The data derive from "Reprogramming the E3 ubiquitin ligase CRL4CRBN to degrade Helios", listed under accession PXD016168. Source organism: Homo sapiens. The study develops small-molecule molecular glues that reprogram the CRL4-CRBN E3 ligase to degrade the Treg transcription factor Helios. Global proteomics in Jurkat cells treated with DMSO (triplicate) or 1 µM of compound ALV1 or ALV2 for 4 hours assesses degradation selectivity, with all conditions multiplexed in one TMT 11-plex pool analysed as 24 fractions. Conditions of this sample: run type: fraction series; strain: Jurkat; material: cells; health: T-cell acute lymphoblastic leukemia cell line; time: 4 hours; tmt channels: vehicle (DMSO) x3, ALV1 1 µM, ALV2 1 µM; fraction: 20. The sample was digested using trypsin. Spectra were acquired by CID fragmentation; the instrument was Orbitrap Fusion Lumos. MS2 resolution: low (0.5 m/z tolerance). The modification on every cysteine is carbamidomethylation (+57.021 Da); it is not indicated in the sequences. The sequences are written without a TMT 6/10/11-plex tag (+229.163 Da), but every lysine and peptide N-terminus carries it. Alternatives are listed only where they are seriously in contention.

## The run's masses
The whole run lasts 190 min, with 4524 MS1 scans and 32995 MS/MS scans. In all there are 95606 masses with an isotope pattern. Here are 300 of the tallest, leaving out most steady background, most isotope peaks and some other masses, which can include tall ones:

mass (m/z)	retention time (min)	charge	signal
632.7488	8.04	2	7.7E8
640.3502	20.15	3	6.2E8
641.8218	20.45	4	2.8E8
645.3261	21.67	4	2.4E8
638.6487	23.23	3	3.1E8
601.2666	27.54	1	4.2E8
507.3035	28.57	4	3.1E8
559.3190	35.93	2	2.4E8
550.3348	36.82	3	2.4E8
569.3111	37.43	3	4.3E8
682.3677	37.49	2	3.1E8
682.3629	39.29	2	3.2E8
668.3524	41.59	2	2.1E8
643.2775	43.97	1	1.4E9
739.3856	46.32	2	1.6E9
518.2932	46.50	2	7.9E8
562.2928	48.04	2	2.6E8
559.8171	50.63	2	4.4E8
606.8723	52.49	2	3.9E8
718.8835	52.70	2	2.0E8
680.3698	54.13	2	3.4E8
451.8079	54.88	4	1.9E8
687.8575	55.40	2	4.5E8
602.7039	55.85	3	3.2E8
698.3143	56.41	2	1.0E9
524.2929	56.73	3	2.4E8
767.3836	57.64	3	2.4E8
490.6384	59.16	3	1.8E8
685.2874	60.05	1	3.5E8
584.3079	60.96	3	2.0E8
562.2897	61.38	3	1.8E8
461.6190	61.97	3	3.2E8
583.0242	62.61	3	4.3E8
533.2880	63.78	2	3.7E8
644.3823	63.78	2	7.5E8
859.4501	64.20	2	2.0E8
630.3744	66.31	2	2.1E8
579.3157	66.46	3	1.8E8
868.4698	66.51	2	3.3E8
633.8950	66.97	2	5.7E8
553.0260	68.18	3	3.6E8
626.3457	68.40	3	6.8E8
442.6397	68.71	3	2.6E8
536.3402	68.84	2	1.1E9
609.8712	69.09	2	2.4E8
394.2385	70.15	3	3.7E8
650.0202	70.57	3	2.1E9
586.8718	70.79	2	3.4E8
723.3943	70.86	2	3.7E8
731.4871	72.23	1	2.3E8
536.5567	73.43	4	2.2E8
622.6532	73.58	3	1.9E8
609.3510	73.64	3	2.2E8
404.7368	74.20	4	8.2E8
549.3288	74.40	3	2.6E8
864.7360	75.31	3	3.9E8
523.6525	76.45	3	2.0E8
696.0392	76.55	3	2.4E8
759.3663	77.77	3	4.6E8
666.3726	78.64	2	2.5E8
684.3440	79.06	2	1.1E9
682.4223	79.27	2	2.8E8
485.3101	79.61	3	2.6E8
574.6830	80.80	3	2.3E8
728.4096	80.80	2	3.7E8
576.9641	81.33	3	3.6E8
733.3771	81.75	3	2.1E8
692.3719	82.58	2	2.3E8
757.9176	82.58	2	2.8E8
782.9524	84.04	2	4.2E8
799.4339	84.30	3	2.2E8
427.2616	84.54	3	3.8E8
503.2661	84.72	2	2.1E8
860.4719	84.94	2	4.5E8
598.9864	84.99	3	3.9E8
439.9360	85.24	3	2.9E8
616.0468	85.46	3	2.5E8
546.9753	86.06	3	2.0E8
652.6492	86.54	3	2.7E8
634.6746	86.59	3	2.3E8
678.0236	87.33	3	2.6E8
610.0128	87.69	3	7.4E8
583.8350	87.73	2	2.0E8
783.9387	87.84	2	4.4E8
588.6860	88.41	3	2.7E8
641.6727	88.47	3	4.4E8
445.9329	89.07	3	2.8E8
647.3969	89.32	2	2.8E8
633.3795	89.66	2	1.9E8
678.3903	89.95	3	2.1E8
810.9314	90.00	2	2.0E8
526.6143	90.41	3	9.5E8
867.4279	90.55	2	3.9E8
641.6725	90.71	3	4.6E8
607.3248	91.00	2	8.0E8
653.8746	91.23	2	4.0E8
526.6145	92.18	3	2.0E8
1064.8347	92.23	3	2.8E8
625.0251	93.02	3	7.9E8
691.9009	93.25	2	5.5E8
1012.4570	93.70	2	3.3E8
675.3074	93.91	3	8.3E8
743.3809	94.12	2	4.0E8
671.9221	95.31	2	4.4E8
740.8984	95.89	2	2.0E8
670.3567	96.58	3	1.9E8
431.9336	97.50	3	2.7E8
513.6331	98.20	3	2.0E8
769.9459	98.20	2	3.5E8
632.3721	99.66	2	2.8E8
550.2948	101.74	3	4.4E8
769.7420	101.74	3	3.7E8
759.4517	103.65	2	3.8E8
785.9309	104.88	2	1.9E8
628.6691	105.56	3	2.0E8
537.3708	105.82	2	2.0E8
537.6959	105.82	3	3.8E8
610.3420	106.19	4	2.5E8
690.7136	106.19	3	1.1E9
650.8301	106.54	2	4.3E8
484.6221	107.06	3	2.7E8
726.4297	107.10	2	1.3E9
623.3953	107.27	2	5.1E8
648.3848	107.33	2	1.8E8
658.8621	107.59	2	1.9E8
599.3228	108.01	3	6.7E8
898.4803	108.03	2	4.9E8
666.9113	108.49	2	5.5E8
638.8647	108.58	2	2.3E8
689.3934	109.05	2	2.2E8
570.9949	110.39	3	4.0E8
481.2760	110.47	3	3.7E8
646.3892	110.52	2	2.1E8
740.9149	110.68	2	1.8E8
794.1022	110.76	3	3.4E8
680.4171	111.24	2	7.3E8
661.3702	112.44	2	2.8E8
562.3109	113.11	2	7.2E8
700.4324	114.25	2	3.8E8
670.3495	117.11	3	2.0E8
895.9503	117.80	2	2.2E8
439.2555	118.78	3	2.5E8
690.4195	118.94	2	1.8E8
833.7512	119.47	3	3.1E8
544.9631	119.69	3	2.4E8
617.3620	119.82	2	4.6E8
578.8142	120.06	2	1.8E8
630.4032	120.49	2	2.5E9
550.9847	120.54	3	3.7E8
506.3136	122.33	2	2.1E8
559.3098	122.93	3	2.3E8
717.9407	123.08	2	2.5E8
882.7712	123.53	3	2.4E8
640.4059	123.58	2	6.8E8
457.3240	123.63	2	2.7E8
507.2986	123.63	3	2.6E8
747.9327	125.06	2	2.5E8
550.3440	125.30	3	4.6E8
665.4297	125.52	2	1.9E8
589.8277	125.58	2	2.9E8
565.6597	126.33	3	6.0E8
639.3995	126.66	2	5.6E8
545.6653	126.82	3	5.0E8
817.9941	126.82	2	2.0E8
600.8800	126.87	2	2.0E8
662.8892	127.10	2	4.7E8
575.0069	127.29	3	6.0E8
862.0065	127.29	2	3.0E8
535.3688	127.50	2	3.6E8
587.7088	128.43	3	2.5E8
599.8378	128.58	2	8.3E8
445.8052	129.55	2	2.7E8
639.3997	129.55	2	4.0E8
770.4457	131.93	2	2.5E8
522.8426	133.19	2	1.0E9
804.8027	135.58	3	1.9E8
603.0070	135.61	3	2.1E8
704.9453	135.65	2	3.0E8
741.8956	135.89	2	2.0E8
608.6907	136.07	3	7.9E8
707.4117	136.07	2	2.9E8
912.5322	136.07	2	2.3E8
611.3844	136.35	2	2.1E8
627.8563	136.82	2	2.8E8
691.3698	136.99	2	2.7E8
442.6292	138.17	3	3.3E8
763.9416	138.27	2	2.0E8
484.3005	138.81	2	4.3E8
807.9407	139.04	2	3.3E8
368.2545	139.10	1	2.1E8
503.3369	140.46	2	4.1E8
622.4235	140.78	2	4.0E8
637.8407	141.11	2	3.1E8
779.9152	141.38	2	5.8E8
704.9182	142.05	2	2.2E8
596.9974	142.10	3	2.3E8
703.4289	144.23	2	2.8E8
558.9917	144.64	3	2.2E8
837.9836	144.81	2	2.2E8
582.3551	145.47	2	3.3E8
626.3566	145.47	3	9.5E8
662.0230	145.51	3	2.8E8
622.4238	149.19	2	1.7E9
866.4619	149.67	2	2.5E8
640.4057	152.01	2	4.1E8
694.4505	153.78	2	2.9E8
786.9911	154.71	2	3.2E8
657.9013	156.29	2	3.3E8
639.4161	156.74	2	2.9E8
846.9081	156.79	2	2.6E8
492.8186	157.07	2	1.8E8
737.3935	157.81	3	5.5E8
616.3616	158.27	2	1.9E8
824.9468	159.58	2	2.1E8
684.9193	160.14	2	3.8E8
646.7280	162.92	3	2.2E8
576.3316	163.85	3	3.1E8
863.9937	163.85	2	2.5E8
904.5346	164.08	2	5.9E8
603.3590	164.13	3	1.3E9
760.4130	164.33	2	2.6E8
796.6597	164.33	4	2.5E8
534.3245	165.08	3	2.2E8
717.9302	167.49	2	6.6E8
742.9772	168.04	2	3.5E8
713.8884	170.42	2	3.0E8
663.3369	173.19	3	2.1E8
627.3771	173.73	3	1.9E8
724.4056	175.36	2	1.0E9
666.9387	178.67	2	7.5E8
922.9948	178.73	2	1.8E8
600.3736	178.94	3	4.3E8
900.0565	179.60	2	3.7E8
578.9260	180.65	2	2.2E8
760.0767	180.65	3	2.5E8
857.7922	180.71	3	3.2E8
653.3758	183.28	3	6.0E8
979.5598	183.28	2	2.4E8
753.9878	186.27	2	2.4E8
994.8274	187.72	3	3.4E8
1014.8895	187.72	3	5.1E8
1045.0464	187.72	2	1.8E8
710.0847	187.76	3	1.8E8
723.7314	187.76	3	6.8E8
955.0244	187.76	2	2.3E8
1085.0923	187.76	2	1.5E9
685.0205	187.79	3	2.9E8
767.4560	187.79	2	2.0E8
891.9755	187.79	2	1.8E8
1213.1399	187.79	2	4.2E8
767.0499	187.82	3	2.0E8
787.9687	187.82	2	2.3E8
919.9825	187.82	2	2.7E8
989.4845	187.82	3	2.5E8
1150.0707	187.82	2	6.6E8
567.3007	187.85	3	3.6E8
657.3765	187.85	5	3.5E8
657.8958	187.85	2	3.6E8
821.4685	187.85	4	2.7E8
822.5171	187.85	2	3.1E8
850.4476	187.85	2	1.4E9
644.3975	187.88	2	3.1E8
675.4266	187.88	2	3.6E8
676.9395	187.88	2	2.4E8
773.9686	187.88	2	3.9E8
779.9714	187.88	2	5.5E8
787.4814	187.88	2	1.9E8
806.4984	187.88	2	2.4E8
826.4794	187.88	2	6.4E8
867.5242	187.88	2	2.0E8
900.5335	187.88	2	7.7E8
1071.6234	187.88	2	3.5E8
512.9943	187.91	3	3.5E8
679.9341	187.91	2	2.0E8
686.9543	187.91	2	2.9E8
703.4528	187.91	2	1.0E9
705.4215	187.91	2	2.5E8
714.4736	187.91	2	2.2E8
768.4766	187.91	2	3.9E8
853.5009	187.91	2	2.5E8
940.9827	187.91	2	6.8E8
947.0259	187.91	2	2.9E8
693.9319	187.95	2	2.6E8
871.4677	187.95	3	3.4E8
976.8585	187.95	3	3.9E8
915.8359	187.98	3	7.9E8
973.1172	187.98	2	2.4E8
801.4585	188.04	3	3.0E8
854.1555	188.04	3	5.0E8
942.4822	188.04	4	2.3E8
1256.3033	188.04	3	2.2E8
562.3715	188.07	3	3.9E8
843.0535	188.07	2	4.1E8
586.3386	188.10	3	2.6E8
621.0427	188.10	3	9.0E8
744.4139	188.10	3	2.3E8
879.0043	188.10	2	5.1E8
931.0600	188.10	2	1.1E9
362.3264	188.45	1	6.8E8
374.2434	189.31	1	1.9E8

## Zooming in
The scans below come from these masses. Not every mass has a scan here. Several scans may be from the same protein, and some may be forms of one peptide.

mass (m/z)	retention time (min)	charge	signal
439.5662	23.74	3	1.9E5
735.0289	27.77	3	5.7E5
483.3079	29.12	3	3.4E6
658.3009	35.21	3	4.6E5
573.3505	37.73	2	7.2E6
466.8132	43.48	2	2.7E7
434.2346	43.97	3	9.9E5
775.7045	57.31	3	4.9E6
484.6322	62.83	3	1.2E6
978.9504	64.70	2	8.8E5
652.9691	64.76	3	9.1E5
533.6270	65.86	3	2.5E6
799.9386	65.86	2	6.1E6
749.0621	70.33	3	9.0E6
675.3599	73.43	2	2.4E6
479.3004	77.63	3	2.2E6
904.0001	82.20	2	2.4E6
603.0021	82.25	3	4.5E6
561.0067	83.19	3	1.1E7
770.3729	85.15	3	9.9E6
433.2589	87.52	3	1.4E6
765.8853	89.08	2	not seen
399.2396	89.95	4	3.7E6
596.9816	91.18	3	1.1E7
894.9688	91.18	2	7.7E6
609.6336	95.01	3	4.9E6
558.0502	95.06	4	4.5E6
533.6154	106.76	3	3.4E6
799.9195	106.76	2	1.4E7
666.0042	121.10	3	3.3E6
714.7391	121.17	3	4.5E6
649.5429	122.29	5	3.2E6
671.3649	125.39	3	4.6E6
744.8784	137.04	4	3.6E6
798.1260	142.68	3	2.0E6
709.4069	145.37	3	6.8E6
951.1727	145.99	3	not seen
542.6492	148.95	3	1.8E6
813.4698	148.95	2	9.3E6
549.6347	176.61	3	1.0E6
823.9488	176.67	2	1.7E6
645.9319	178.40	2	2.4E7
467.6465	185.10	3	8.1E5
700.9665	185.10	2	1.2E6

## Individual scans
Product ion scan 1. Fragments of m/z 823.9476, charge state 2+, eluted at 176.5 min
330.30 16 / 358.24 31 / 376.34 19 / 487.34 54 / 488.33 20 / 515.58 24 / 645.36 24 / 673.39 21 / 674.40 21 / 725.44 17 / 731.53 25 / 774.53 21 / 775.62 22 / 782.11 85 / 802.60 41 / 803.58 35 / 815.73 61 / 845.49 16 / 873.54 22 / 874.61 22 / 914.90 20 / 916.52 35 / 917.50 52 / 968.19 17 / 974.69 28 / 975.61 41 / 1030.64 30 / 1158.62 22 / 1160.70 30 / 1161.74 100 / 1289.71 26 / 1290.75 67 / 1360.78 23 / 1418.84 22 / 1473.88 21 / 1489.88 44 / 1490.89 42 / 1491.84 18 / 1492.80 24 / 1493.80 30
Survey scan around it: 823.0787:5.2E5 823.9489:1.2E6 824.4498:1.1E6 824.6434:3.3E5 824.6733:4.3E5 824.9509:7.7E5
Rank 1: QEWTAAIQMAIR
Estimated probability: 0.99
Annotated peaks: y_6 = 731.53 | y_7 = 802.60 | y_8 = 873.54 | y_9 = 974.69 | y_10 = 1160.70 | y_11 = 1289.71 | b_1 = 358.24 | b_2 = 487.34 | b_3 = 673.39 | b_4 = 774.53 | b_5 = 845.49 | b_6 = 916.52 | a_1 = 330.30 | a_3 or y_11^2 = 645.36 | b_2+i = 488.33

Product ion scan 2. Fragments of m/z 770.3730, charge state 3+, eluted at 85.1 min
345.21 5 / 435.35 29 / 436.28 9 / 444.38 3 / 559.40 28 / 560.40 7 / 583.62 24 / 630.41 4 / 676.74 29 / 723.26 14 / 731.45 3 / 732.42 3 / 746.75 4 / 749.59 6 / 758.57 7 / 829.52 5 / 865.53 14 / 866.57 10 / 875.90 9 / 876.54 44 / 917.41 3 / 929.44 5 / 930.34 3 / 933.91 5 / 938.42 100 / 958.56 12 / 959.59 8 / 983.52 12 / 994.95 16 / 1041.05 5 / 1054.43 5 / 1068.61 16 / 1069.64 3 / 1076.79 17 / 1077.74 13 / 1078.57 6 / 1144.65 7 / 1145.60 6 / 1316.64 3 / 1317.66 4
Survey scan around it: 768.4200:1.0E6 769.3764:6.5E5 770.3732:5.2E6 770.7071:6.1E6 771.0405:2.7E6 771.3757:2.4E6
Rank 1: DVDAQAEGEGSRPSMDLFR
Estimated probability: 0.99
Annotated peaks: y_3 = 435.35 | y_7 = 865.53 | y_10^2 = 583.62 | y_12^2 = 676.74 | y_16^2 = 875.90 | b_1 = 345.21 | b_2 = 444.38 | b_3 = 559.40 | b_4 = 630.41 | b_5 = 758.57 | b_6 = 829.52 | b_7 = 958.56 | b_9 = 1144.65 | b_12^2 = 723.26 | b_17^2 = 994.95 | y_3+i = 436.28 | b_3+i = 560.40 | b_7+i = 959.59 | b_9+i = 1145.60

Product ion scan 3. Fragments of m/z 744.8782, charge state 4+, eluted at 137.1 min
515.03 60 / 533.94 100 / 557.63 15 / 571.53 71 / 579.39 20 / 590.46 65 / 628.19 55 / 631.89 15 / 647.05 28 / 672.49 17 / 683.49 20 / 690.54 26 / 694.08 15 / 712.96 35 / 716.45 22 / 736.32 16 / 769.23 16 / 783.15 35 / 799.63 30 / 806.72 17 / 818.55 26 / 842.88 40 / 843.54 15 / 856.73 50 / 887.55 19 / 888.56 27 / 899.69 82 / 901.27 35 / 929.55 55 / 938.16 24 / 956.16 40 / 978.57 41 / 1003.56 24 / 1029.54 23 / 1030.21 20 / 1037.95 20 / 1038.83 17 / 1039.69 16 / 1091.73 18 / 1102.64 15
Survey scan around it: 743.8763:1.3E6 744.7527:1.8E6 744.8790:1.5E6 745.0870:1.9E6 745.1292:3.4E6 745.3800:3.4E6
Rank 1: LAEETGVHIISGAGFYVDATHSSETR
Estimated probability: 0.99
Annotated peaks: y_5 = 579.39 | y_6 = 716.45 | y_8 = 888.56 | y_9 = 1003.56 | y_15^2 = 799.63 | y_16^2 = 842.88 | y_17^2 = 899.69 | y_18^2 = 956.16 | b_4 = 672.49 | b_7 = 929.55 | b_8^2 = 533.94 | b_9^2 = 590.46 | b_10^2 = 647.05 | b_11^2 = 690.54 | b_14^2 = 783.15 | b_15^2 = 856.73 | b_16^2 = 938.16 | b_24^3 = 901.27 | y_10 or y_21^2 = 1102.64

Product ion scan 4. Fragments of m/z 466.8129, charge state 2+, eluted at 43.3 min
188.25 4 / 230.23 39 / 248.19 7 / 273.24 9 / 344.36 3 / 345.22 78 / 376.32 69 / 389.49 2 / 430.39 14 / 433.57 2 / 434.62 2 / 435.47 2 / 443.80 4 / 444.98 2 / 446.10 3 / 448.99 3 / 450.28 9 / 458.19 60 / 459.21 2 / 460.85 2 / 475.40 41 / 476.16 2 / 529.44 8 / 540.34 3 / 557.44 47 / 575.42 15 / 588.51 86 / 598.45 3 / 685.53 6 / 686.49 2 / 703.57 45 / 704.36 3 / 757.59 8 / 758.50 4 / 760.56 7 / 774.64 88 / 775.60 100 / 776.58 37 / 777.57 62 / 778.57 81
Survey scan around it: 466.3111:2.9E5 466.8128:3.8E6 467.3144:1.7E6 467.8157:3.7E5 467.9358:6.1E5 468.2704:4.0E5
Rank 1: not identified

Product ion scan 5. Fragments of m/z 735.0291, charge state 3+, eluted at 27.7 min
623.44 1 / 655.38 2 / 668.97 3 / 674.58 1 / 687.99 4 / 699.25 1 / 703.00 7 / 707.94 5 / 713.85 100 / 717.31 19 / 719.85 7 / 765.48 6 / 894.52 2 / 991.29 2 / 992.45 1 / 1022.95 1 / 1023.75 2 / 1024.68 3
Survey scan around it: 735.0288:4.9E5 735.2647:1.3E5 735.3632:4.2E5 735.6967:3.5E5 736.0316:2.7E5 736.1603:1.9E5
Rank 1: SYGIDENGRDENTM[+15.9949]K
Estimated probability: 0.60
Annotated peaks: y_9^2 = 655.38 | y_10^2 = 719.85 | b_5 = 765.48 | b_10^2 = 668.97

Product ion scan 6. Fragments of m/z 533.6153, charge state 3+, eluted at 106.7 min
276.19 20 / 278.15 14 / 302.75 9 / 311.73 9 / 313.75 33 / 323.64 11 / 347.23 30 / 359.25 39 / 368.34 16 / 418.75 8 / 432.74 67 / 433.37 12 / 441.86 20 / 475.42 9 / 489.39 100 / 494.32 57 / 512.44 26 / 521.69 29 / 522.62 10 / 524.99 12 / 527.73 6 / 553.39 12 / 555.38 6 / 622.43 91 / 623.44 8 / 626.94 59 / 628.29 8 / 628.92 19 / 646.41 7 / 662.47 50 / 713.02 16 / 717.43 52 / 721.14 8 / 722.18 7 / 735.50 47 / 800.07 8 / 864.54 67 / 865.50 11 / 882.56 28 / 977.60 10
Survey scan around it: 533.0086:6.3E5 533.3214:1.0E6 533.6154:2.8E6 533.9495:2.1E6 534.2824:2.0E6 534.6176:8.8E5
Rank 1: QQCAFIQFATR
Estimated probability: 0.99
Annotated peaks: y_2 = 276.19 | y_3 = 347.23 | y_4 = 494.32 | y_5 = 622.43 | y_5^2 = 311.73 | y_6 = 735.50 | y_6^2 = 368.34 | y_7 = 882.56 | y_7^2 = 441.86 | b_3 = 646.41 | b_4 = 717.43 | b_5 = 864.54 | b_5^2 = 432.74 | b_6 = 977.60 | b_6^2 = 489.39 | b_7^2 = 553.39 | b_8^2 = 626.94 | b_9^2 = 662.47 | b_10^2 = 713.02 | y_5-H2O^2 = 302.75 | b_3-H2O = 628.29 | b_4^2 or y_6-H2O^2 = 359.25 | p-H2O^3 = 527.73 | y_5+i = 623.44 | b_5+i = 865.50

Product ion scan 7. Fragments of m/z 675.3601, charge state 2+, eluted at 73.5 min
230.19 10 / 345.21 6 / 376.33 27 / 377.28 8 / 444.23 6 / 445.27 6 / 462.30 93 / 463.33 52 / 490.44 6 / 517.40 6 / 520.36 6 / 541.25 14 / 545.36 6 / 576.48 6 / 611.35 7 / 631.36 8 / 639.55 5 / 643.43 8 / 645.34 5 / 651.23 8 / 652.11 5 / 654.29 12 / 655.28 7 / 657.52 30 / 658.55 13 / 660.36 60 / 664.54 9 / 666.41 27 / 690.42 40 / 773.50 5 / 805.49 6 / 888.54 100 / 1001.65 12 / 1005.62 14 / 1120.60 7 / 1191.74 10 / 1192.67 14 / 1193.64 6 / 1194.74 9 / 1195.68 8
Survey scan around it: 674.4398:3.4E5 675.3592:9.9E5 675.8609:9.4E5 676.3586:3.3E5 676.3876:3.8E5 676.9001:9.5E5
Rank 1: DSIDIDISSR
Estimated probability: 0.99
Annotated peaks: y_4 = 462.30 | y_6 = 690.42 | y_7 = 805.49 | y_9 = 1005.62 | b_1 = 345.21 | b_3 = 545.36 | b_4 = 660.36 | b_5 = 773.50 | b_6 = 888.54 | b_7 = 1001.65 | y_4-H2O = 444.23 | a_3 = 517.40 | p-H2O^2 = 666.41

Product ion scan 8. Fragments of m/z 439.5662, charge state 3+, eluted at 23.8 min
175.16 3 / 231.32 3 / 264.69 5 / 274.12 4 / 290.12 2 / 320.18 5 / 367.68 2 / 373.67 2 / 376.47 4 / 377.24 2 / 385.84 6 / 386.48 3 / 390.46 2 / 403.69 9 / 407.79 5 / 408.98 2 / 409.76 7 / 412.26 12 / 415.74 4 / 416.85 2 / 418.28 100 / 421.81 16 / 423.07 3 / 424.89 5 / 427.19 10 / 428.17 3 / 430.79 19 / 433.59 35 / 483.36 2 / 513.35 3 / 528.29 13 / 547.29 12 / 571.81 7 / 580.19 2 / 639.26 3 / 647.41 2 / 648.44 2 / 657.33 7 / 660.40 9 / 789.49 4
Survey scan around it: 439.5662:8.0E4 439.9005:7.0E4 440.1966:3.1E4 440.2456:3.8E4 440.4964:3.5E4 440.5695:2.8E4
Rank 1: M[+15.9949]LGLETHDR
Estimated probability: 0.99
Annotated peaks: y_1 = 175.16 | y_2 = 290.12 | y_3 = 427.19 | y_4 = 528.29 | y_4^2 = 264.69 | y_5 = 657.33 | y_6^2 = 385.84 | b_3 = 547.29 | b_4 = 660.40 | b_5 = 789.49 | b_8^2 = 571.81 | y_5-H2O = 639.26 | p-H2O^3 = 433.59 | y_3+i = 428.17

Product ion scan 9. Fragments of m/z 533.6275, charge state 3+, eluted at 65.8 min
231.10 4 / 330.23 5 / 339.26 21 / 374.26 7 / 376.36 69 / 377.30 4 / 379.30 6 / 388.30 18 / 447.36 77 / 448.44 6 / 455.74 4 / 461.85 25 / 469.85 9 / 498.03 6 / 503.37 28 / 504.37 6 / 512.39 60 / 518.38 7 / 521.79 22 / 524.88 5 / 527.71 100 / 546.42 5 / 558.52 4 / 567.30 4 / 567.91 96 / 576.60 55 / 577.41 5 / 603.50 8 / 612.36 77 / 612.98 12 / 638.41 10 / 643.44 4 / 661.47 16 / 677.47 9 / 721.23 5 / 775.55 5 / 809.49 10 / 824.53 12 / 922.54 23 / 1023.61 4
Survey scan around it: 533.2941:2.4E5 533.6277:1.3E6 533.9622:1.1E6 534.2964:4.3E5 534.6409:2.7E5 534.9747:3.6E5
Rank 1: EYTEGLTEAK
Estimated probability: 0.99
Annotated peaks: y_1 = 376.36 | y_2 = 447.36 | y_4 = 677.47 | y_4^2 = 339.26 | b_5 = 809.49 | b_6 = 922.54 | b_6^2 = 461.85 | b_7 = 1023.61 | b_7^2 = 512.39 | b_9^2 = 612.36 | b_7-H2O^2 = 503.37 | b_8-H2O^2 = 567.91 | b_9-H2O^2 = 603.50 | y_3 or b_8^2 = 576.60 | p-H2O^3 = 527.71 | y_1+i = 377.30 | y_2+i = 448.44

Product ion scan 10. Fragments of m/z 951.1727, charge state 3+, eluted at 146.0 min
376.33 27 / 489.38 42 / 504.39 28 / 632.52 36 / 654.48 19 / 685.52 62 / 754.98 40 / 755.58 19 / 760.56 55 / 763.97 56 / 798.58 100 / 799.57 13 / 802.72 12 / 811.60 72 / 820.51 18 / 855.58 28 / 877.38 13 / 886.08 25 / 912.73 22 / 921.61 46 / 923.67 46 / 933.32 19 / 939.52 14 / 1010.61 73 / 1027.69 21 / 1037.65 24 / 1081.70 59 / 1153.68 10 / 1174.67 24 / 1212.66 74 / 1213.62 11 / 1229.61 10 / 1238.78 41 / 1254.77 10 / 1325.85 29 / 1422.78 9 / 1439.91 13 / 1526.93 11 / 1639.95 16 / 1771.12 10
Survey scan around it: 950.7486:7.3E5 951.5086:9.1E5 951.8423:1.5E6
Rank 1: SATPVLGPNSTANSIMASYQQQK
Estimated probability: 0.99
Annotated peaks: y_1 = 376.33 | y_2 = 504.39 | y_3 = 632.52 | y_4 = 760.56 | y_5 = 923.67 | y_6 = 1010.61 | y_7 = 1081.70 | y_8 = 1212.66 | y_17^2 = 1027.69 | b_3 = 489.38 | b_5 = 685.52 | b_6 = 798.58 | b_7 = 855.58 | b_10 = 1153.68 | b_11 = 1254.77 | b_13 = 1439.91 | b_15 = 1639.95 | b_15^2 = 820.51 | b_16 = 1771.12 | b_16^2 = 886.08 | b_17^2 = 921.61 | b_21^2 = 1174.67 | b_22^2 = 1238.78 | b_12-H2O^2 = 654.48 | b_15-H2O^2 = 811.60 | b_17-H2O^2 = 912.73 | b_19-H2O^2 = 1037.65 | b_22-H2O^2 = 1229.61 | b_14-H2O^2 or y_11-H2O^2 = 754.98 | y_11^2 or b_14^2 = 763.97 | b_12 or y_9 = 1325.85 | b_14 or y_11 = 1526.93 | y_8+i = 1213.62

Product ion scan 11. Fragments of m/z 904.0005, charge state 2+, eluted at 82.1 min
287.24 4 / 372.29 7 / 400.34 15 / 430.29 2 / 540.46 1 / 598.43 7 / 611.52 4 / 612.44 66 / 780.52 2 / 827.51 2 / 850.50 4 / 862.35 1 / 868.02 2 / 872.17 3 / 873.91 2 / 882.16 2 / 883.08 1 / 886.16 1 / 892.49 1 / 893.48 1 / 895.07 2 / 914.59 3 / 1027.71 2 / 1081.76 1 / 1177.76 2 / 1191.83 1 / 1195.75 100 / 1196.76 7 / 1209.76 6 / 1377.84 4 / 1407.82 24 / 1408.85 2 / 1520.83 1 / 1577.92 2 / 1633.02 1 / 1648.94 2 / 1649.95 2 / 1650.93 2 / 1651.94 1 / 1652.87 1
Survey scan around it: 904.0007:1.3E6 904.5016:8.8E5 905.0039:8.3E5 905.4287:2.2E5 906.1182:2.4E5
Rank 1: GLPDPALSTQPAPASR
Estimated probability: 0.99
Annotated peaks: y_4 = 430.29 | y_6 = 598.43 | y_9 = 914.59 | y_10 = 1027.71 | y_12 = 1195.75 | y_14 = 1407.82 | b_1 = 287.24 | b_2 = 400.34 | b_4 = 612.44 | b_6 = 780.52 | b_10 = 1209.76 | b_12 = 1377.84 | b_15 = 1633.02 | y_12-H2O = 1177.76 | a_2 = 372.29 | p-H2O^2 = 895.07 | y_12+i = 1196.76 | y_14+i = 1408.85

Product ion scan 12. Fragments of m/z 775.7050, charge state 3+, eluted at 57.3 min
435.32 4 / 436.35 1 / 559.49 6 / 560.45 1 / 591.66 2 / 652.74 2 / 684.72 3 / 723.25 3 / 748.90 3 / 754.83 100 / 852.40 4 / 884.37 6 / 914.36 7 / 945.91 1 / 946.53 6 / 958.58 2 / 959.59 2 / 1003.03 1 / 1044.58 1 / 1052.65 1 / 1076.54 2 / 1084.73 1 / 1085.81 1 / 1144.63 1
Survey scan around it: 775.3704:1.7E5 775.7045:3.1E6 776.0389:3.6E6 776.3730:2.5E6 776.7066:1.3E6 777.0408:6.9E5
Relative to scan 2, this peptide measures about 16.00 Da heavier. Recurring here: that scan's b_3, b_7, b_9, b_12^2 and y_3. Moved by the same mass, divided by the ion's charge: that scan's y_10^2 to 591.66, y_12^2 to 684.72, y_16^2 to 884.37.
Rank 1: DVDAQAEGEGSRPSM[+15.9949]DLFR
Estimated probability: 0.90
Annotated peaks: y_3 = 435.32 | y_10^2 = 591.66 | y_12^2 = 684.72 | y_13^2 = 748.90 | y_16^2 = 884.37 | b_3 = 559.49 | b_7 = 958.58 | b_9 = 1144.63 | b_12^2 = 723.25 | y_3+i = 436.35 | b_3+i = 560.45

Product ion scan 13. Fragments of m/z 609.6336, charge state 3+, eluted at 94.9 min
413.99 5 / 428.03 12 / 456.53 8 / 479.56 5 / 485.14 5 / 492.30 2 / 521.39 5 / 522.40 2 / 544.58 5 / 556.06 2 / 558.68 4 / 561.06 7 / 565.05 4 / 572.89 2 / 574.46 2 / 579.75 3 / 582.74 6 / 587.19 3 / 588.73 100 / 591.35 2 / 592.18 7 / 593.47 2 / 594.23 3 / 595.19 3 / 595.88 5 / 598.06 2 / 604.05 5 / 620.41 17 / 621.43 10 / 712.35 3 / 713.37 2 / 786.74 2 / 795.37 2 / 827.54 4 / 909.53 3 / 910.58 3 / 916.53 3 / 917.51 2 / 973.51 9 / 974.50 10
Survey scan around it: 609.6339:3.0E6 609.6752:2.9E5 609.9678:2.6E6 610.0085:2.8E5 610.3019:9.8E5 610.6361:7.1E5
Rank 1: FGSVPHGGFGM[+15.9949]GFER
Estimated probability: 0.99
Annotated peaks: y_6 = 712.35 | y_8 = 916.53 | y_9 = 973.51 | b_3 = 521.39 | b_4 = 620.41 | b_6^2 = 428.03 | b_7^2 = 456.53 | b_3+i = 522.40

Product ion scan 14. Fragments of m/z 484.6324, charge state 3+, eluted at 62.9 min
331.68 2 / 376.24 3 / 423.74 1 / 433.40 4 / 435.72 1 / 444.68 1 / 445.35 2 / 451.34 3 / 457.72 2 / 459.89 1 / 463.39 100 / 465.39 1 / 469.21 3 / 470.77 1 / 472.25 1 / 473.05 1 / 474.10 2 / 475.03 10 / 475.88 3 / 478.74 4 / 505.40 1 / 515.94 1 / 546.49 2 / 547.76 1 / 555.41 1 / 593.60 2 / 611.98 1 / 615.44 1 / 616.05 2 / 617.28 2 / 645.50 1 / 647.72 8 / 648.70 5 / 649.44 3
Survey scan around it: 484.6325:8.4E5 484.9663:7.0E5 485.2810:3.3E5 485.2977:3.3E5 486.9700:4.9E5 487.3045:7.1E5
Rank 1: IYRPM[+15.9949]IGK
Estimated probability: 0.90
Annotated peaks: y_1 = 376.24 | y_2 = 433.40

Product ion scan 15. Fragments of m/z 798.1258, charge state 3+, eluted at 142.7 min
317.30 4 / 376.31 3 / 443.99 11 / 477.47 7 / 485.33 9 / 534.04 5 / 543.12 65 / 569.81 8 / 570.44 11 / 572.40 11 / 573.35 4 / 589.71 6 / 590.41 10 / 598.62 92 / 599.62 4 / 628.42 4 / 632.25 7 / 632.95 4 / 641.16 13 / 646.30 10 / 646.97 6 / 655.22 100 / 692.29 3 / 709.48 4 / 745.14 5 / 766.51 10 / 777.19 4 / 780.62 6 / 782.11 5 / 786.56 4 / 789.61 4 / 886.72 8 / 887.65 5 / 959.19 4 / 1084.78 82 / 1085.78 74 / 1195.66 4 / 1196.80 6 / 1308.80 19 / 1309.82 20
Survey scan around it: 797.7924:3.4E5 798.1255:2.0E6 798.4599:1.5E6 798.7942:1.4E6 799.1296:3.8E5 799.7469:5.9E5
Rank 1: SPASPLNNQGIPTPAQLTK
Estimated probability: 0.99
Annotated peaks: y_1 = 376.31 | y_2 = 477.47 | y_3 = 590.41 | y_5 = 789.61 | y_6 = 886.72 | y_6^2 = 443.99 | y_8 = 1084.78 | y_8^2 = 543.12 | y_11^2 = 692.29 | b_1 = 317.30 | b_3 = 485.33 | b_4 = 572.40 | b_9^2 = 569.81 | b_10 = 1195.66 | b_10^2 = 598.62 | b_11 = 1308.80 | b_11^2 = 655.22 | b_13-H2O^2 = 745.14 | b_11-H2O^2 or b_11-NH3^2 = 646.30 | b_4+i = 573.35 | y_6+i = 887.65

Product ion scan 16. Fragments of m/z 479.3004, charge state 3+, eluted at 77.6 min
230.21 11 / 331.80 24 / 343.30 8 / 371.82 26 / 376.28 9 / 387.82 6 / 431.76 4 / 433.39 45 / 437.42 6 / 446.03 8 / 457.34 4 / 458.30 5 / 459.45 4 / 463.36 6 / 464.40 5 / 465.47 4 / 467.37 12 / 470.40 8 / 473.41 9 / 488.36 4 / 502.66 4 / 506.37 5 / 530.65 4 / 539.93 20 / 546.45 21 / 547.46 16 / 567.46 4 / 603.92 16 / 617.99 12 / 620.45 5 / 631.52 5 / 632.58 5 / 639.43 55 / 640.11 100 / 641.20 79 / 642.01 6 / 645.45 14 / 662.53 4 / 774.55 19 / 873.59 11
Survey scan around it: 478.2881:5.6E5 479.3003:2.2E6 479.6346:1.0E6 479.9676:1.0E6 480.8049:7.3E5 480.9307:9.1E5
Rank 1: IYRPMIGK
Estimated probability: 0.99
Annotated peaks: y_1 = 376.28 | y_2 = 433.39 | y_3 = 546.45 | y_5 = 774.55 | y_5^2 = 387.82 | b_1 = 343.30 | b_2 = 506.37 | b_3 = 662.53 | b_3^2 = 331.80 | b_5^2 = 446.03 | b_2-H2O = 488.36 | b_3-NH3 = 645.45 | b_5-NH3 = 873.59 | p-H2O^3 = 473.41

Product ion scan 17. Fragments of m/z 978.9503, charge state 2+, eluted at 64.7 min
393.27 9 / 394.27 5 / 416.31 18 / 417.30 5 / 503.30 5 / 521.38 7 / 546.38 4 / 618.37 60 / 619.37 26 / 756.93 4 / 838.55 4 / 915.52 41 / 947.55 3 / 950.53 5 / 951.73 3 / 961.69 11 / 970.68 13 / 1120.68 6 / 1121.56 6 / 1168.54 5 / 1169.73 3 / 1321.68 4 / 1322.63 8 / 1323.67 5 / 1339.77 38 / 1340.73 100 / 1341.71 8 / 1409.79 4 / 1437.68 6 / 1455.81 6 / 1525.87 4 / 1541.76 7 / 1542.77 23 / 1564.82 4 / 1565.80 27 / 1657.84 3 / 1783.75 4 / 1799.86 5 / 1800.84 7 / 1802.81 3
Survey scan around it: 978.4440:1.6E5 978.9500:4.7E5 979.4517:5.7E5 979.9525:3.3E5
Rank 1: ADSN[+0.9840]GNSMLSNQDAFR
Estimated probability: 0.98
Annotated peaks: y_3 = 393.27 | y_8 = 950.53 | y_10 = 1168.54 | y_12 = 1339.77 | y_14 = 1541.76 | b_2 = 416.31 | b_3 = 503.30 | b_4 = 618.37 | b_9 = 1120.68 | b_13 = 1564.82 | y_12-NH3 = 1322.63 | y_13-NH3 = 1437.68 | b_2+i = 417.30 | y_10+i = 1169.73 | y_12-NH3+i = 1323.67

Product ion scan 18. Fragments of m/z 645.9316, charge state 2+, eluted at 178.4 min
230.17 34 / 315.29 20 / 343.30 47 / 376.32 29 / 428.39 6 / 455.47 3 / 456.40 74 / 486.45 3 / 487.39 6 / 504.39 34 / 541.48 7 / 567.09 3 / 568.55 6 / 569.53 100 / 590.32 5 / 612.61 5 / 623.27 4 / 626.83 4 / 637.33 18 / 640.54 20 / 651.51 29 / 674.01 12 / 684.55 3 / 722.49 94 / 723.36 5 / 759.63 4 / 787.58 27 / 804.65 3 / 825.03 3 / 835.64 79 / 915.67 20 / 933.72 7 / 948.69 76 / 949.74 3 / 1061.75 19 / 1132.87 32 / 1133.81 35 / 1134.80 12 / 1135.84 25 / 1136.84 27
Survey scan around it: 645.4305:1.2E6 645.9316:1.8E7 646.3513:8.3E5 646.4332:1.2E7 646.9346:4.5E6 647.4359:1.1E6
Rank 1: LLLAFQK
Estimated probability: 0.99
Annotated peaks: y_1 = 376.32 | y_2 = 504.39 | y_3 = 651.51 | y_4 = 722.49 | y_5 = 835.64 | y_6 = 948.69 | b_1 = 343.30 | b_2 = 456.40 | b_3 = 569.53 | b_4 = 640.54 | b_5 = 787.58 | b_6 = 915.67 | y_2-H2O = 486.45 | y_2-NH3 = 487.39 | a_1 = 315.29 | a_2 = 428.39 | a_3 = 541.48 | a_4 = 612.61 | a_5 = 759.63 | y_4+i = 723.36 | y_6+i = 949.74

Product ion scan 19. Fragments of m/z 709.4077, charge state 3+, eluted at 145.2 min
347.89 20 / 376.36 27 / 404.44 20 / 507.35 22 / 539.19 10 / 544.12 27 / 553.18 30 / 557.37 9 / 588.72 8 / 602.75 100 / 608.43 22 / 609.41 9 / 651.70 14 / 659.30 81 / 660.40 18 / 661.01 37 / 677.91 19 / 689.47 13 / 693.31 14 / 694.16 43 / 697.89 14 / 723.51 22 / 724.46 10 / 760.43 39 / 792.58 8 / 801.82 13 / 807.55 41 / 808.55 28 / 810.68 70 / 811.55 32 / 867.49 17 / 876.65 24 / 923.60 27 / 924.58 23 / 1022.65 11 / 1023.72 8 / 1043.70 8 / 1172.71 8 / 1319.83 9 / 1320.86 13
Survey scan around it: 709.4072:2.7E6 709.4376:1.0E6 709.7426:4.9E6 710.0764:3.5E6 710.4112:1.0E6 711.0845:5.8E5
Rank 1: NVNHLPSLVLSDTMK
Estimated probability: 0.99
Annotated peaks: y_1 = 376.36 | y_2 = 507.35 | y_3 = 608.43 | y_4 = 723.51 | y_6 = 923.60 | y_7 = 1022.65 | y_10 = 1319.83 | b_3 = 557.37 | b_4^2 = 347.89 | b_5 = 807.55 | b_5^2 = 404.44 | b_8^2 = 553.18 | b_9^2 = 602.75 | b_10^2 = 659.30 | b_12^2 = 760.43 | b_13^2 = 810.68 | y_5-H2O = 792.58 | b_8-H2O^2 = 544.12 | y_3+i = 609.41 | y_4+i = 724.46 | y_7+i = 1023.72

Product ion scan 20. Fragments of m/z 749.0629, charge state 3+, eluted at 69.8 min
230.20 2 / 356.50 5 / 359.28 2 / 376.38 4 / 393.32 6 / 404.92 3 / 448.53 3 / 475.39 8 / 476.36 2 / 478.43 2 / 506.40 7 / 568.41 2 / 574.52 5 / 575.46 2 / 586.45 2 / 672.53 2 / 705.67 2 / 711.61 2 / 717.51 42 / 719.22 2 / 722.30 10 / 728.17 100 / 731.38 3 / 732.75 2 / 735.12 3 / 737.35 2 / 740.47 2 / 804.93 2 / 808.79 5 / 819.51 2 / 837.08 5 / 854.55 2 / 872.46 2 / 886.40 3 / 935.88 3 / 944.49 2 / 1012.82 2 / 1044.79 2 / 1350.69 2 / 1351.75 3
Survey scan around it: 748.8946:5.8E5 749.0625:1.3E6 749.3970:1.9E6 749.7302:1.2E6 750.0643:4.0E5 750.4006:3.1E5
Rank 1: EISIM[+15.9949]QQCDSPHVVK
Estimated probability: 0.90
Annotated peaks: y_1 = 376.38 | y_2 = 475.39 | y_3 = 574.52 | y_4 = 711.61 | y_4^2 = 356.50 | y_5 = 808.79 | y_5^2 = 404.92 | y_6^2 = 448.53 | b_1 = 359.28 | b_4 = 672.53 | b_5 = 819.51 | b_9 = 1350.69 | y_2+i = 476.36 | y_3+i = 575.46

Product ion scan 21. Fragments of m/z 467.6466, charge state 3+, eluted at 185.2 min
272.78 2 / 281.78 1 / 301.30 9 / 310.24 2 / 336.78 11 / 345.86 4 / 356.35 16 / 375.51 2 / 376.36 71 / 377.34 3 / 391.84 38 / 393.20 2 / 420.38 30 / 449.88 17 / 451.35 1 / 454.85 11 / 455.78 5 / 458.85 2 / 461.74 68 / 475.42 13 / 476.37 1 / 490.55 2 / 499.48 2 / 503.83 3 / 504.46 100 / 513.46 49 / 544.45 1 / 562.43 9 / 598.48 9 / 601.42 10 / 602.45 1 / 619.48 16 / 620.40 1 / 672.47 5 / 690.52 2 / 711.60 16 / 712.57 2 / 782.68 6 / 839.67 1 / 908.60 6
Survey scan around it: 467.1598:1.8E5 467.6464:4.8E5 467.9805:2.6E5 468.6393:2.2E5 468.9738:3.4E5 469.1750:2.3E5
Rank 1: ILAAIAGSVK
Estimated probability: 0.99
Annotated peaks: y_1 = 376.36 | y_2 = 475.42 | y_3 = 562.43 | y_4 = 619.48 | y_4^2 = 310.24 | y_5 = 690.52 | y_5^2 = 345.86 | b_4 = 598.48 | b_5 = 711.60 | b_5^2 = 356.35 | b_6 = 782.68 | b_6^2 = 391.84 | b_7 = 839.67 | b_7^2 = 420.38 | b_9^2 = 513.46 | y_4-H2O = 601.42 | y_5-H2O = 672.47 | y_5-H2O^2 = 336.78 | b_8-H2O = 908.60 | b_8-H2O^2 = 454.85 | b_9-H2O^2 = 504.46 | p-H2O^3 = 461.74 | y_1+i = 377.34 | y_2+i = 476.37 | y_4-H2O+i = 602.45 | y_4+i = 620.40 | b_5+i = 712.57

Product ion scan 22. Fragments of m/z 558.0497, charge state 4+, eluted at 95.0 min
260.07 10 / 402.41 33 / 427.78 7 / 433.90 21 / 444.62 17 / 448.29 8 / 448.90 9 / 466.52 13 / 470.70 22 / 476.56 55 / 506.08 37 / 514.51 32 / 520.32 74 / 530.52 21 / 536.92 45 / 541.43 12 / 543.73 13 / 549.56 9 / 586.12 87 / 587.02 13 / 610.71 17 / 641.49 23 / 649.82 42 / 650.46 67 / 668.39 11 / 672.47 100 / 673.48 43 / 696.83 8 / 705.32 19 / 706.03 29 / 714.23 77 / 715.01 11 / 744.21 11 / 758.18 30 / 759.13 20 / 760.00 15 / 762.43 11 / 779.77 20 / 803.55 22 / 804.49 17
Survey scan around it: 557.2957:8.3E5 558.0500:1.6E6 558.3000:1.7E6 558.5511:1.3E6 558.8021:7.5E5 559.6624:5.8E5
Compared with scan 20, the neutral mass is about 16.00 Da lighter. The peaks in common include scan 20's b_4 and y_6^2. Moved by the same mass: that scan's b_5 to 803.55.
Rank 1: EISIMQQCDSPHVVK
Estimated probability: 0.99
Annotated peaks: y_6^2 = 448.29 | y_7^2 = 506.08 | y_8^2 = 586.12 | y_9^2 = 649.82 | y_9^3 = 433.90 | y_10^2 = 714.23 | y_10^3 = 476.56 | y_11^2 = 779.77 | y_11^3 = 520.32 | b_4 = 672.47 | b_5 = 803.55 | b_7^2 = 530.52 | b_8^2 = 610.71 | y_9-H2O^3 = 427.78 | b_4+i = 673.48

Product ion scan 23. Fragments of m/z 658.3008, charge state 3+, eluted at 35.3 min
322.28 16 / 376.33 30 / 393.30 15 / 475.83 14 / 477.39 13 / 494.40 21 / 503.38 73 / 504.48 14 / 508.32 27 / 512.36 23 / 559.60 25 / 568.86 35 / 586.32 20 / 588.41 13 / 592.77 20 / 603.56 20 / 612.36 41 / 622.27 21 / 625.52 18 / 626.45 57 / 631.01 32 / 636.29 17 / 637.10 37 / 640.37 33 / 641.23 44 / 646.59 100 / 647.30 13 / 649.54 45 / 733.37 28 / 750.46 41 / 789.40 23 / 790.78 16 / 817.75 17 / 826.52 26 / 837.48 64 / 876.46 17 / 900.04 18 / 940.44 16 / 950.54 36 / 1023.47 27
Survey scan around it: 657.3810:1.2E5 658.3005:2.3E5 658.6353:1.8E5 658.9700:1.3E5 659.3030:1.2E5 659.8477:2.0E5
Rank 1: ADSN[+0.9840]GNSM[+15.9949]LSNQDAFR
Estimated probability: 0.70
Alternative assignments: ADSNGN[+0.9840]SM[+15.9949]LSNQDAFR (0.25)
The site of the modification is ambiguous.
Annotated peaks for the first candidate: y_2 = 322.28 | y_3 = 393.30 | y_4 = 508.32 | y_5 = 636.29 | y_6 = 750.46 | y_7 = 837.48 | y_8 = 950.54 | y_8^2 = 475.83 | y_10^2 = 592.77 | b_6 = 789.40 | b_7 = 876.46 | b_8 = 1023.47 | b_8^2 = 512.36 | b_9^2 = 568.86 | b_10^2 = 612.36 | b_13^2 = 790.78 | b_14^2 = 826.52 | b_15^2 = 900.04 | b_10-H2O^2 = 603.56 | b_3 or b_8-H2O^2 = 503.38 | b_12^2 or y_6-NH3 = 733.37

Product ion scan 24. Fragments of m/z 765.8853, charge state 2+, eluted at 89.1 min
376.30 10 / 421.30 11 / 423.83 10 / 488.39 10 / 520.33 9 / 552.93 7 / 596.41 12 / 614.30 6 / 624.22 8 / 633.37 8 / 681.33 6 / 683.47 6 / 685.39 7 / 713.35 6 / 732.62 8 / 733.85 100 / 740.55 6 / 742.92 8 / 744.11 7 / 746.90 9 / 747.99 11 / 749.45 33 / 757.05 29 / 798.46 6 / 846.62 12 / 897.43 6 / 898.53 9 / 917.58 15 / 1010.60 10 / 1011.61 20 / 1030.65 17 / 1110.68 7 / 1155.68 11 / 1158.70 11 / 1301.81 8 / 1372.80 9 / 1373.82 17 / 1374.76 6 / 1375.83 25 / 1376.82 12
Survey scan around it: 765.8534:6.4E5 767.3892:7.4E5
Rank 1: CLETLAIQCGH
Estimated probability: 0.99
Annotated peaks: y_6 = 685.39 | y_7 = 798.46 | b_5 = 846.62 | b_6 = 917.58 | b_7 = 1030.65 | b_8 = 1158.70 | b_10 = 1375.83 | y_5-H2O = 596.41 | y_9-H2O = 1010.60 | y_9-NH3 = 1011.61 | b_9-NH3 = 1301.81 | p-H2O^2 = 757.05 | b_10+i = 1376.82

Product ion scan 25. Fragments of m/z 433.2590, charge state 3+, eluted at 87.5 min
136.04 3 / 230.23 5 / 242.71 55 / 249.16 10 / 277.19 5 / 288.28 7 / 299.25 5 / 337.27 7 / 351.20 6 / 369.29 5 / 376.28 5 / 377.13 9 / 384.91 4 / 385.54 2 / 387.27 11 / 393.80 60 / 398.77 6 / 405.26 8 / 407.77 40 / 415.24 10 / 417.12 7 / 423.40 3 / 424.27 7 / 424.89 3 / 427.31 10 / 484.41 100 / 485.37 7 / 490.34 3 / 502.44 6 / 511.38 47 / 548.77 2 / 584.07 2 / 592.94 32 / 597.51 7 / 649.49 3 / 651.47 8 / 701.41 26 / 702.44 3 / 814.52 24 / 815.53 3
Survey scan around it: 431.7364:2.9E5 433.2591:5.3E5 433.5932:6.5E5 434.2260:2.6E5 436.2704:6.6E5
Rank 1: no peptide assigned

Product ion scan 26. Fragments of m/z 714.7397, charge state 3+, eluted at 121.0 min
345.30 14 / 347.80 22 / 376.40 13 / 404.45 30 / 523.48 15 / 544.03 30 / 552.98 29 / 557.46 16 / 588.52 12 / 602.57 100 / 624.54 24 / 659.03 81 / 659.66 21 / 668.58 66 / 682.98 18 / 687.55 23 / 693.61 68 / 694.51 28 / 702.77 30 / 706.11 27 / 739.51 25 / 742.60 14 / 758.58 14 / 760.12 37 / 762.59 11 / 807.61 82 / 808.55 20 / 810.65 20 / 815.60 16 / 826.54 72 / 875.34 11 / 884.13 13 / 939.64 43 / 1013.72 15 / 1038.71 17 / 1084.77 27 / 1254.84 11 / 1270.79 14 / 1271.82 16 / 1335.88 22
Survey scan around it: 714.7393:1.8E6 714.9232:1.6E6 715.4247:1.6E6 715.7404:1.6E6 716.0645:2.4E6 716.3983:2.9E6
Against scan 19, the neutral mass is about 16.00 Da heavier. The peaks in common include that scan's b_5, b_5^2, b_8^2, b_9^2, b_10^2, b_12^2, b_13^2 and y_1. Shifted by that mass: scan 19's y_2 to 523.48, y_3 to 624.54, y_4 to 739.51, y_6 to 939.64, y_7 to 1038.71.
Rank 1: NVNHLPSLVLSDTM[+15.9949]K
Estimated probability: 0.99
Annotated peaks: y_1 = 376.40 | y_2 = 523.48 | y_3 = 624.54 | y_4 = 739.51 | y_5 = 826.54 | y_6 = 939.64 | y_7 = 1038.71 | y_10 = 1335.88 | y_10^2 = 668.58 | b_3 = 557.46 | b_4^2 = 347.80 | b_5 = 807.61 | b_5^2 = 404.45 | b_8^2 = 552.98 | b_9^2 = 602.57 | b_10^2 = 659.03 | b_11^2 = 702.77 | b_12^2 = 760.12 | b_13^2 = 810.65 | b_14^2 = 884.13 | b_8-H2O^2 = 544.03 | b_11-H2O^2 = 693.61

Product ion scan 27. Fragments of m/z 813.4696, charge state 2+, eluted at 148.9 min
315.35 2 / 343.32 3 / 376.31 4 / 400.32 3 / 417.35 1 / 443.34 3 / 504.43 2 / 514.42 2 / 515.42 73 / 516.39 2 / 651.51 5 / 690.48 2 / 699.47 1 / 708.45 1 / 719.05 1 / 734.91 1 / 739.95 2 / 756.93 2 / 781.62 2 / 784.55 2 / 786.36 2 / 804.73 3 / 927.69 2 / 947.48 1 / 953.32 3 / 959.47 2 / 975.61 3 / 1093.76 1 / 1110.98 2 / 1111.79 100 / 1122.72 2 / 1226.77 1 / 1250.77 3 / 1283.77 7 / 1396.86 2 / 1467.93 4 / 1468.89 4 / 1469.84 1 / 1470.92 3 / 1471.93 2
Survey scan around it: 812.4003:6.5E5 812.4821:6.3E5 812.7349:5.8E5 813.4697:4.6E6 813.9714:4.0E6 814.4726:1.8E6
Rank 1: IGDPSLYFQK
Estimated probability: 0.99
Annotated peaks: y_1 = 376.31 | y_2 = 504.43 | y_3 = 651.51 | y_5 = 927.69 | y_7 = 1111.79 | y_9 = 1283.77 | b_1 = 343.32 | b_2 = 400.32 | b_3 = 515.42 | b_5 = 699.47 | b_7 = 975.61 | b_8 = 1122.72 | b_9 = 1250.77 | y_7-H2O = 1093.76 | a_1 = 315.35 | p-H2O^2 = 804.73 | b_3+i = 516.39

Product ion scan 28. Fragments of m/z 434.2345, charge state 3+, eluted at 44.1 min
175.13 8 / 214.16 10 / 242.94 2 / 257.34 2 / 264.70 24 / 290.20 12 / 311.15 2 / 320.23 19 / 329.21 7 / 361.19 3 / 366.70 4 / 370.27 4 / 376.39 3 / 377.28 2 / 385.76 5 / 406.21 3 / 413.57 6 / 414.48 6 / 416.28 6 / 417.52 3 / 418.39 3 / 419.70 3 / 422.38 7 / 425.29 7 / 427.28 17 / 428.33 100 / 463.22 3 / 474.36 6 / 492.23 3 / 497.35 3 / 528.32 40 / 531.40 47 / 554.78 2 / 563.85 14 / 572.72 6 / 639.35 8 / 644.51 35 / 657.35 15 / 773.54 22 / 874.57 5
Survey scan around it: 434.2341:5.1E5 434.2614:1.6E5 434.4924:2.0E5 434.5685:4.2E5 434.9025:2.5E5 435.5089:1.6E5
Relative to scan 8, this peptide measures about 16.00 Da lighter. The peaks in common include that scan's y_1, y_2, y_3, y_4, y_4^2, y_5 and y_6^2. Moved by the same mass, divided by the ion's charge: scan 8's b_3 to 531.40, b_4 to 644.51, b_5 to 773.54, b_8^2 to 563.85.
Rank 1: MLGLETHDR
Estimated probability: 0.99
Annotated peaks: y_1 = 175.13 | y_2 = 290.20 | y_3 = 427.28 | y_4 = 528.32 | y_4^2 = 264.70 | y_5 = 657.35 | y_5^2 = 329.21 | y_6^2 = 385.76 | b_1 = 361.19 | b_2 = 474.36 | b_3 = 531.40 | b_4 = 644.51 | b_5 = 773.54 | b_6 = 874.57 | b_8^2 = 563.85 | y_5-H2O = 639.35 | y_5-H2O^2 = 320.23 | b_7-H2O^2 = 497.35 | y_3^2 or y_5-H2O^3 = 214.16 | p-H2O^3 = 428.33

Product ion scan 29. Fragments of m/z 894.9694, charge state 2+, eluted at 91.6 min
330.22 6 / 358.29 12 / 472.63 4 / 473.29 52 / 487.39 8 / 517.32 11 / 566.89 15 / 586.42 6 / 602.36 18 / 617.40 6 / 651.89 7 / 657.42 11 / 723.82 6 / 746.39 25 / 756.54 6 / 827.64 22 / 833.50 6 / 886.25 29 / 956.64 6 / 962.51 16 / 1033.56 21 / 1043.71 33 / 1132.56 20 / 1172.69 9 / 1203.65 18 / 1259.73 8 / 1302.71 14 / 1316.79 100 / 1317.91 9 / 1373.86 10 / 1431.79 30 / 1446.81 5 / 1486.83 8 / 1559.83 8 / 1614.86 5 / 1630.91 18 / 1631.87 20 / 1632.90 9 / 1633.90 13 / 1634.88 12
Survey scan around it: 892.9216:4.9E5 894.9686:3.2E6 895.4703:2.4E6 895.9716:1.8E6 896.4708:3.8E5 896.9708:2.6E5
Rank 1: QDGSESEAVAVALAGR
Estimated probability: 0.99
Annotated peaks: y_5 = 487.39 | y_6 = 586.42 | y_7 = 657.42 | y_8 = 756.54 | y_9 = 827.64 | y_10 = 956.64 | y_11 = 1043.71 | y_12 = 1172.69 | y_13 = 1259.73 | y_14 = 1316.79 | y_15 = 1431.79 | b_1 = 358.29 | b_2 = 473.29 | b_4 = 617.40 | b_5 = 746.39 | b_6 = 833.50 | b_7 = 962.51 | b_8 = 1033.56 | b_9 = 1132.56 | b_10 = 1203.65 | b_11 = 1302.71 | b_12 = 1373.86 | b_13 = 1486.83 | b_15 = 1614.86 | a_1 = 330.22 | p-H2O^2 = 886.25 | y_14+i = 1317.91

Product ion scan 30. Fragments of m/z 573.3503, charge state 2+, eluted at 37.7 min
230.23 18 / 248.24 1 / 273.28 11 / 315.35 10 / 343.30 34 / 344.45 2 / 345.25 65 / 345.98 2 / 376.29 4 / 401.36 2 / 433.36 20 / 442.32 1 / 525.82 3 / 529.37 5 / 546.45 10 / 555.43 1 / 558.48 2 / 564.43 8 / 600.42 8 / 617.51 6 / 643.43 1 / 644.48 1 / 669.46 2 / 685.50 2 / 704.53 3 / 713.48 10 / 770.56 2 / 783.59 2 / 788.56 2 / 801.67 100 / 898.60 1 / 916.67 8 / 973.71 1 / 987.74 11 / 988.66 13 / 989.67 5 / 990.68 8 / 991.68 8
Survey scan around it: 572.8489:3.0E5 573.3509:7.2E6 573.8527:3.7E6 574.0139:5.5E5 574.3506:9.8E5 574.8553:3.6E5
Rank 1: DPSAIGK
Estimated probability: 0.99
Annotated peaks: y_1 = 376.29 | y_2 = 433.36 | y_3 = 546.45 | y_4 = 617.51 | y_5 = 704.53 | y_6 = 801.67 | b_1 = 345.25 | b_2 = 442.32 | b_3 = 529.37 | b_4 = 600.42 | b_5 = 713.48 | b_6 = 770.56 | y_6-H2O = 783.59 | p-H2O^2 = 564.43

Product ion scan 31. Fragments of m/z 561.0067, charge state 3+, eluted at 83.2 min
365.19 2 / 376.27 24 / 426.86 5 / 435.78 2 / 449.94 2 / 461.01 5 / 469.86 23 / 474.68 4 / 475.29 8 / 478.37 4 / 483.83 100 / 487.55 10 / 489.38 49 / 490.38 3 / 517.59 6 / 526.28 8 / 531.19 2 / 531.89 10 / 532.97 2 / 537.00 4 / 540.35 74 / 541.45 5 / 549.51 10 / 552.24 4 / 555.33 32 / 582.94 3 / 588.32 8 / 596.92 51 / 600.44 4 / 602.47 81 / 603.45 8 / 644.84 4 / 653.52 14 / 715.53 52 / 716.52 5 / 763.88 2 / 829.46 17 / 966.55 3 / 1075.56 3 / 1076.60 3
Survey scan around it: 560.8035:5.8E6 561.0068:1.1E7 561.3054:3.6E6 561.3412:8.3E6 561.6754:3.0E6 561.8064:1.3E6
Rank 1: AAVEDNHLLIK
Estimated probability: 0.95
Annotated peaks: y_1 = 376.27 | y_2 = 489.38 | y_3 = 602.47 | y_4 = 715.53 | y_5^2 = 426.86 | b_4 = 600.44 | b_6 = 829.46 | b_8^2 = 540.35 | b_9^2 = 596.92 | b_10^2 = 653.52 | y_6^2 or b_7^2 = 483.83 | p-H2O^3 = 555.33 | y_2+i = 490.38 | y_3+i = 603.45 | y_4+i = 716.52

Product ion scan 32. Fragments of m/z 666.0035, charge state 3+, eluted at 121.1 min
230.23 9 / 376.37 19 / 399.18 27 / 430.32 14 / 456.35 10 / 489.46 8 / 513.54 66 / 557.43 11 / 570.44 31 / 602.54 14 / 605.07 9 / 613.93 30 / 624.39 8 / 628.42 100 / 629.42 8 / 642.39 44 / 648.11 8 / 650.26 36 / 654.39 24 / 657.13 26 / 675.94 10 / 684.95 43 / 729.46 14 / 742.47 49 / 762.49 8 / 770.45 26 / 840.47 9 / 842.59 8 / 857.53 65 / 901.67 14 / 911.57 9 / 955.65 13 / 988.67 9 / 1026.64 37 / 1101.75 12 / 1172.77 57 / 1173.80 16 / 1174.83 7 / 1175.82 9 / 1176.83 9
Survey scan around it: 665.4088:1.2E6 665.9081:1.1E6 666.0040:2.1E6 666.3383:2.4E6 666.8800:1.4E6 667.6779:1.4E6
Rank 1: QQAAPDADLSQEPHLF
Estimated probability: 0.99
Annotated peaks: y_5 = 642.39 | y_6 = 770.45 | y_7 = 857.53 | y_12^2 = 684.95 | b_3 = 557.43 | b_4 = 628.42 | b_7 = 911.57 | b_7^2 = 456.35 | b_8 = 1026.64 | b_9^2 = 570.44 | b_10^2 = 613.93 | b_12^2 = 742.47 | y_5-H2O = 624.39 | y_12-H2O^2 = 675.94 | b_10-H2O^2 = 605.07 | y_4 or b_8^2 = 513.54 | b_6 or y_7-NH3 = 840.47 | b_4+i = 629.42

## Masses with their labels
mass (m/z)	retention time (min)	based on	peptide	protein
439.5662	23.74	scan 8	M[+15.9949]LGLETHDR	COPS5
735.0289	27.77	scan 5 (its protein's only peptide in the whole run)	SYGIDENGRDENTM[+15.9949]K (uncertain)	SETDB2, if the peptide is right (rests on one peptide)
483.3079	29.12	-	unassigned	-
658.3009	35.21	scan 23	ADSN[+0.9840]GNSM[+15.9949]LSNQDAFR (site uncertain)	DEF6
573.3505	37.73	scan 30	DPSAIGK	CASP6
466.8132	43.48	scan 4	unassigned	-
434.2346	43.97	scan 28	MLGLETHDR	COPS5
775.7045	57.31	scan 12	DVDAQAEGEGSRPSM[+15.9949]DLFR	GPATCH1
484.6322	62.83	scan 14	IYRPM[+15.9949]IGK	RNASEL
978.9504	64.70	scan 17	ADSN[+0.9840]GNSMLSNQDAFR	DEF6
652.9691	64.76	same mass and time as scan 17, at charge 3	ADSN[+0.9840]GNSMLSNQDAFR	DEF6
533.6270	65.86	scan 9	EYTEGLTEAK	IL16
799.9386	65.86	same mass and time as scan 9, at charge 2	EYTEGLTEAK	IL16
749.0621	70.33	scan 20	EISIM[+15.9949]QQCDSPHVVK	STK4
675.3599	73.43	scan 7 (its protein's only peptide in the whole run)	DSIDIDISSR	KMT5B (rests on one peptide)
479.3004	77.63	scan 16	IYRPMIGK	RNASEL
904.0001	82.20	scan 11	GLPDPALSTQPAPASR	IL16
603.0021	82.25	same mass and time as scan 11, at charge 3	GLPDPALSTQPAPASR	IL16
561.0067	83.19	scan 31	AAVEDNHLLIK	RNASEL
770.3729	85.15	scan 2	DVDAQAEGEGSRPSMDLFR	GPATCH1
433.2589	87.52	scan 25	unassigned	-
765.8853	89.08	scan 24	CLETLAIQCGH	ARHGAP45
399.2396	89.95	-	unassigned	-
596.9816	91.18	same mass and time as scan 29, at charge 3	QDGSESEAVAVALAGR	ARHGAP45
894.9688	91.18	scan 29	QDGSESEAVAVALAGR	ARHGAP45
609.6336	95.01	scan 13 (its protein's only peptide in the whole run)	FGSVPHGGFGM[+15.9949]GFER	NARS2 (rests on one peptide)
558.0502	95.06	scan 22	EISIMQQCDSPHVVK	STK4
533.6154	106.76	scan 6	QQCAFIQFATR	RBM22
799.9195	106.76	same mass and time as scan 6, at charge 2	QQCAFIQFATR	RBM22
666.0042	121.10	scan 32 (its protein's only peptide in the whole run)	QQAAPDADLSQEPHLF	FANCA (rests on one peptide)
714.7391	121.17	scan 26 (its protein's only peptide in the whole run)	NVNHLPSLVLSDTM[+15.9949]K	CCDC117 (rests on one peptide)
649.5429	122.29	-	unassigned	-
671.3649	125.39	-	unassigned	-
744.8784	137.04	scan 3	LAEETGVHIISGAGFYVDATHSSETR	PTER
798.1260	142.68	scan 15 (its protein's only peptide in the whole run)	SPASPLNNQGIPTPAQLTK	KCTD1 (rests on one peptide)
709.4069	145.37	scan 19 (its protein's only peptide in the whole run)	NVNHLPSLVLSDTMK	CCDC117 (rests on one peptide)
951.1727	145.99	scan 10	SATPVLGPNSTANSIMASYQQQK	ELP1
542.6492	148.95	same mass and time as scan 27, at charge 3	IGDPSLYFQK	RNASEL
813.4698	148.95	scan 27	IGDPSLYFQK	RNASEL
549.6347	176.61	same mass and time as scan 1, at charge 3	QEWTAAIQMAIR	DEF6
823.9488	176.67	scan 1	QEWTAAIQMAIR	DEF6
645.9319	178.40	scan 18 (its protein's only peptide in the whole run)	LLLAFQK	CBX2 (rests on one peptide)
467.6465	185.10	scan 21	ILAAIAGSVK	RNASEL
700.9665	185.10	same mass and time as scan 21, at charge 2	ILAAIAGSVK	RNASEL

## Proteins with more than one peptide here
- Scans 1, 17 and 23: 2 peptides of Differentially expressed in FDCP 6 homolog (DEF6, Q9H4E7). These scans cover residues 105-120 and 301-312 of its 631 residues.
- Scans 9 and 11: 2 peptides of Pro-interleukin-16 (IL16, Q14005). These scans cover residues 808-823 and 1056-1065 of its 1332 residues.
- Scans 14, 16, 21, 27 and 31: 4 peptides of 2-5A-dependent ribonuclease (RNASEL, Q05823). These scans cover residues 21-31, 97-106, 353-360 and 685-694 of its 741 residues.
- Scans 24 and 29: 2 peptides of Rho GTPase-activating protein 45 (ARHGAP45, Q92619). These scans cover residues 739-749 and 875-890 of its 1136 residues.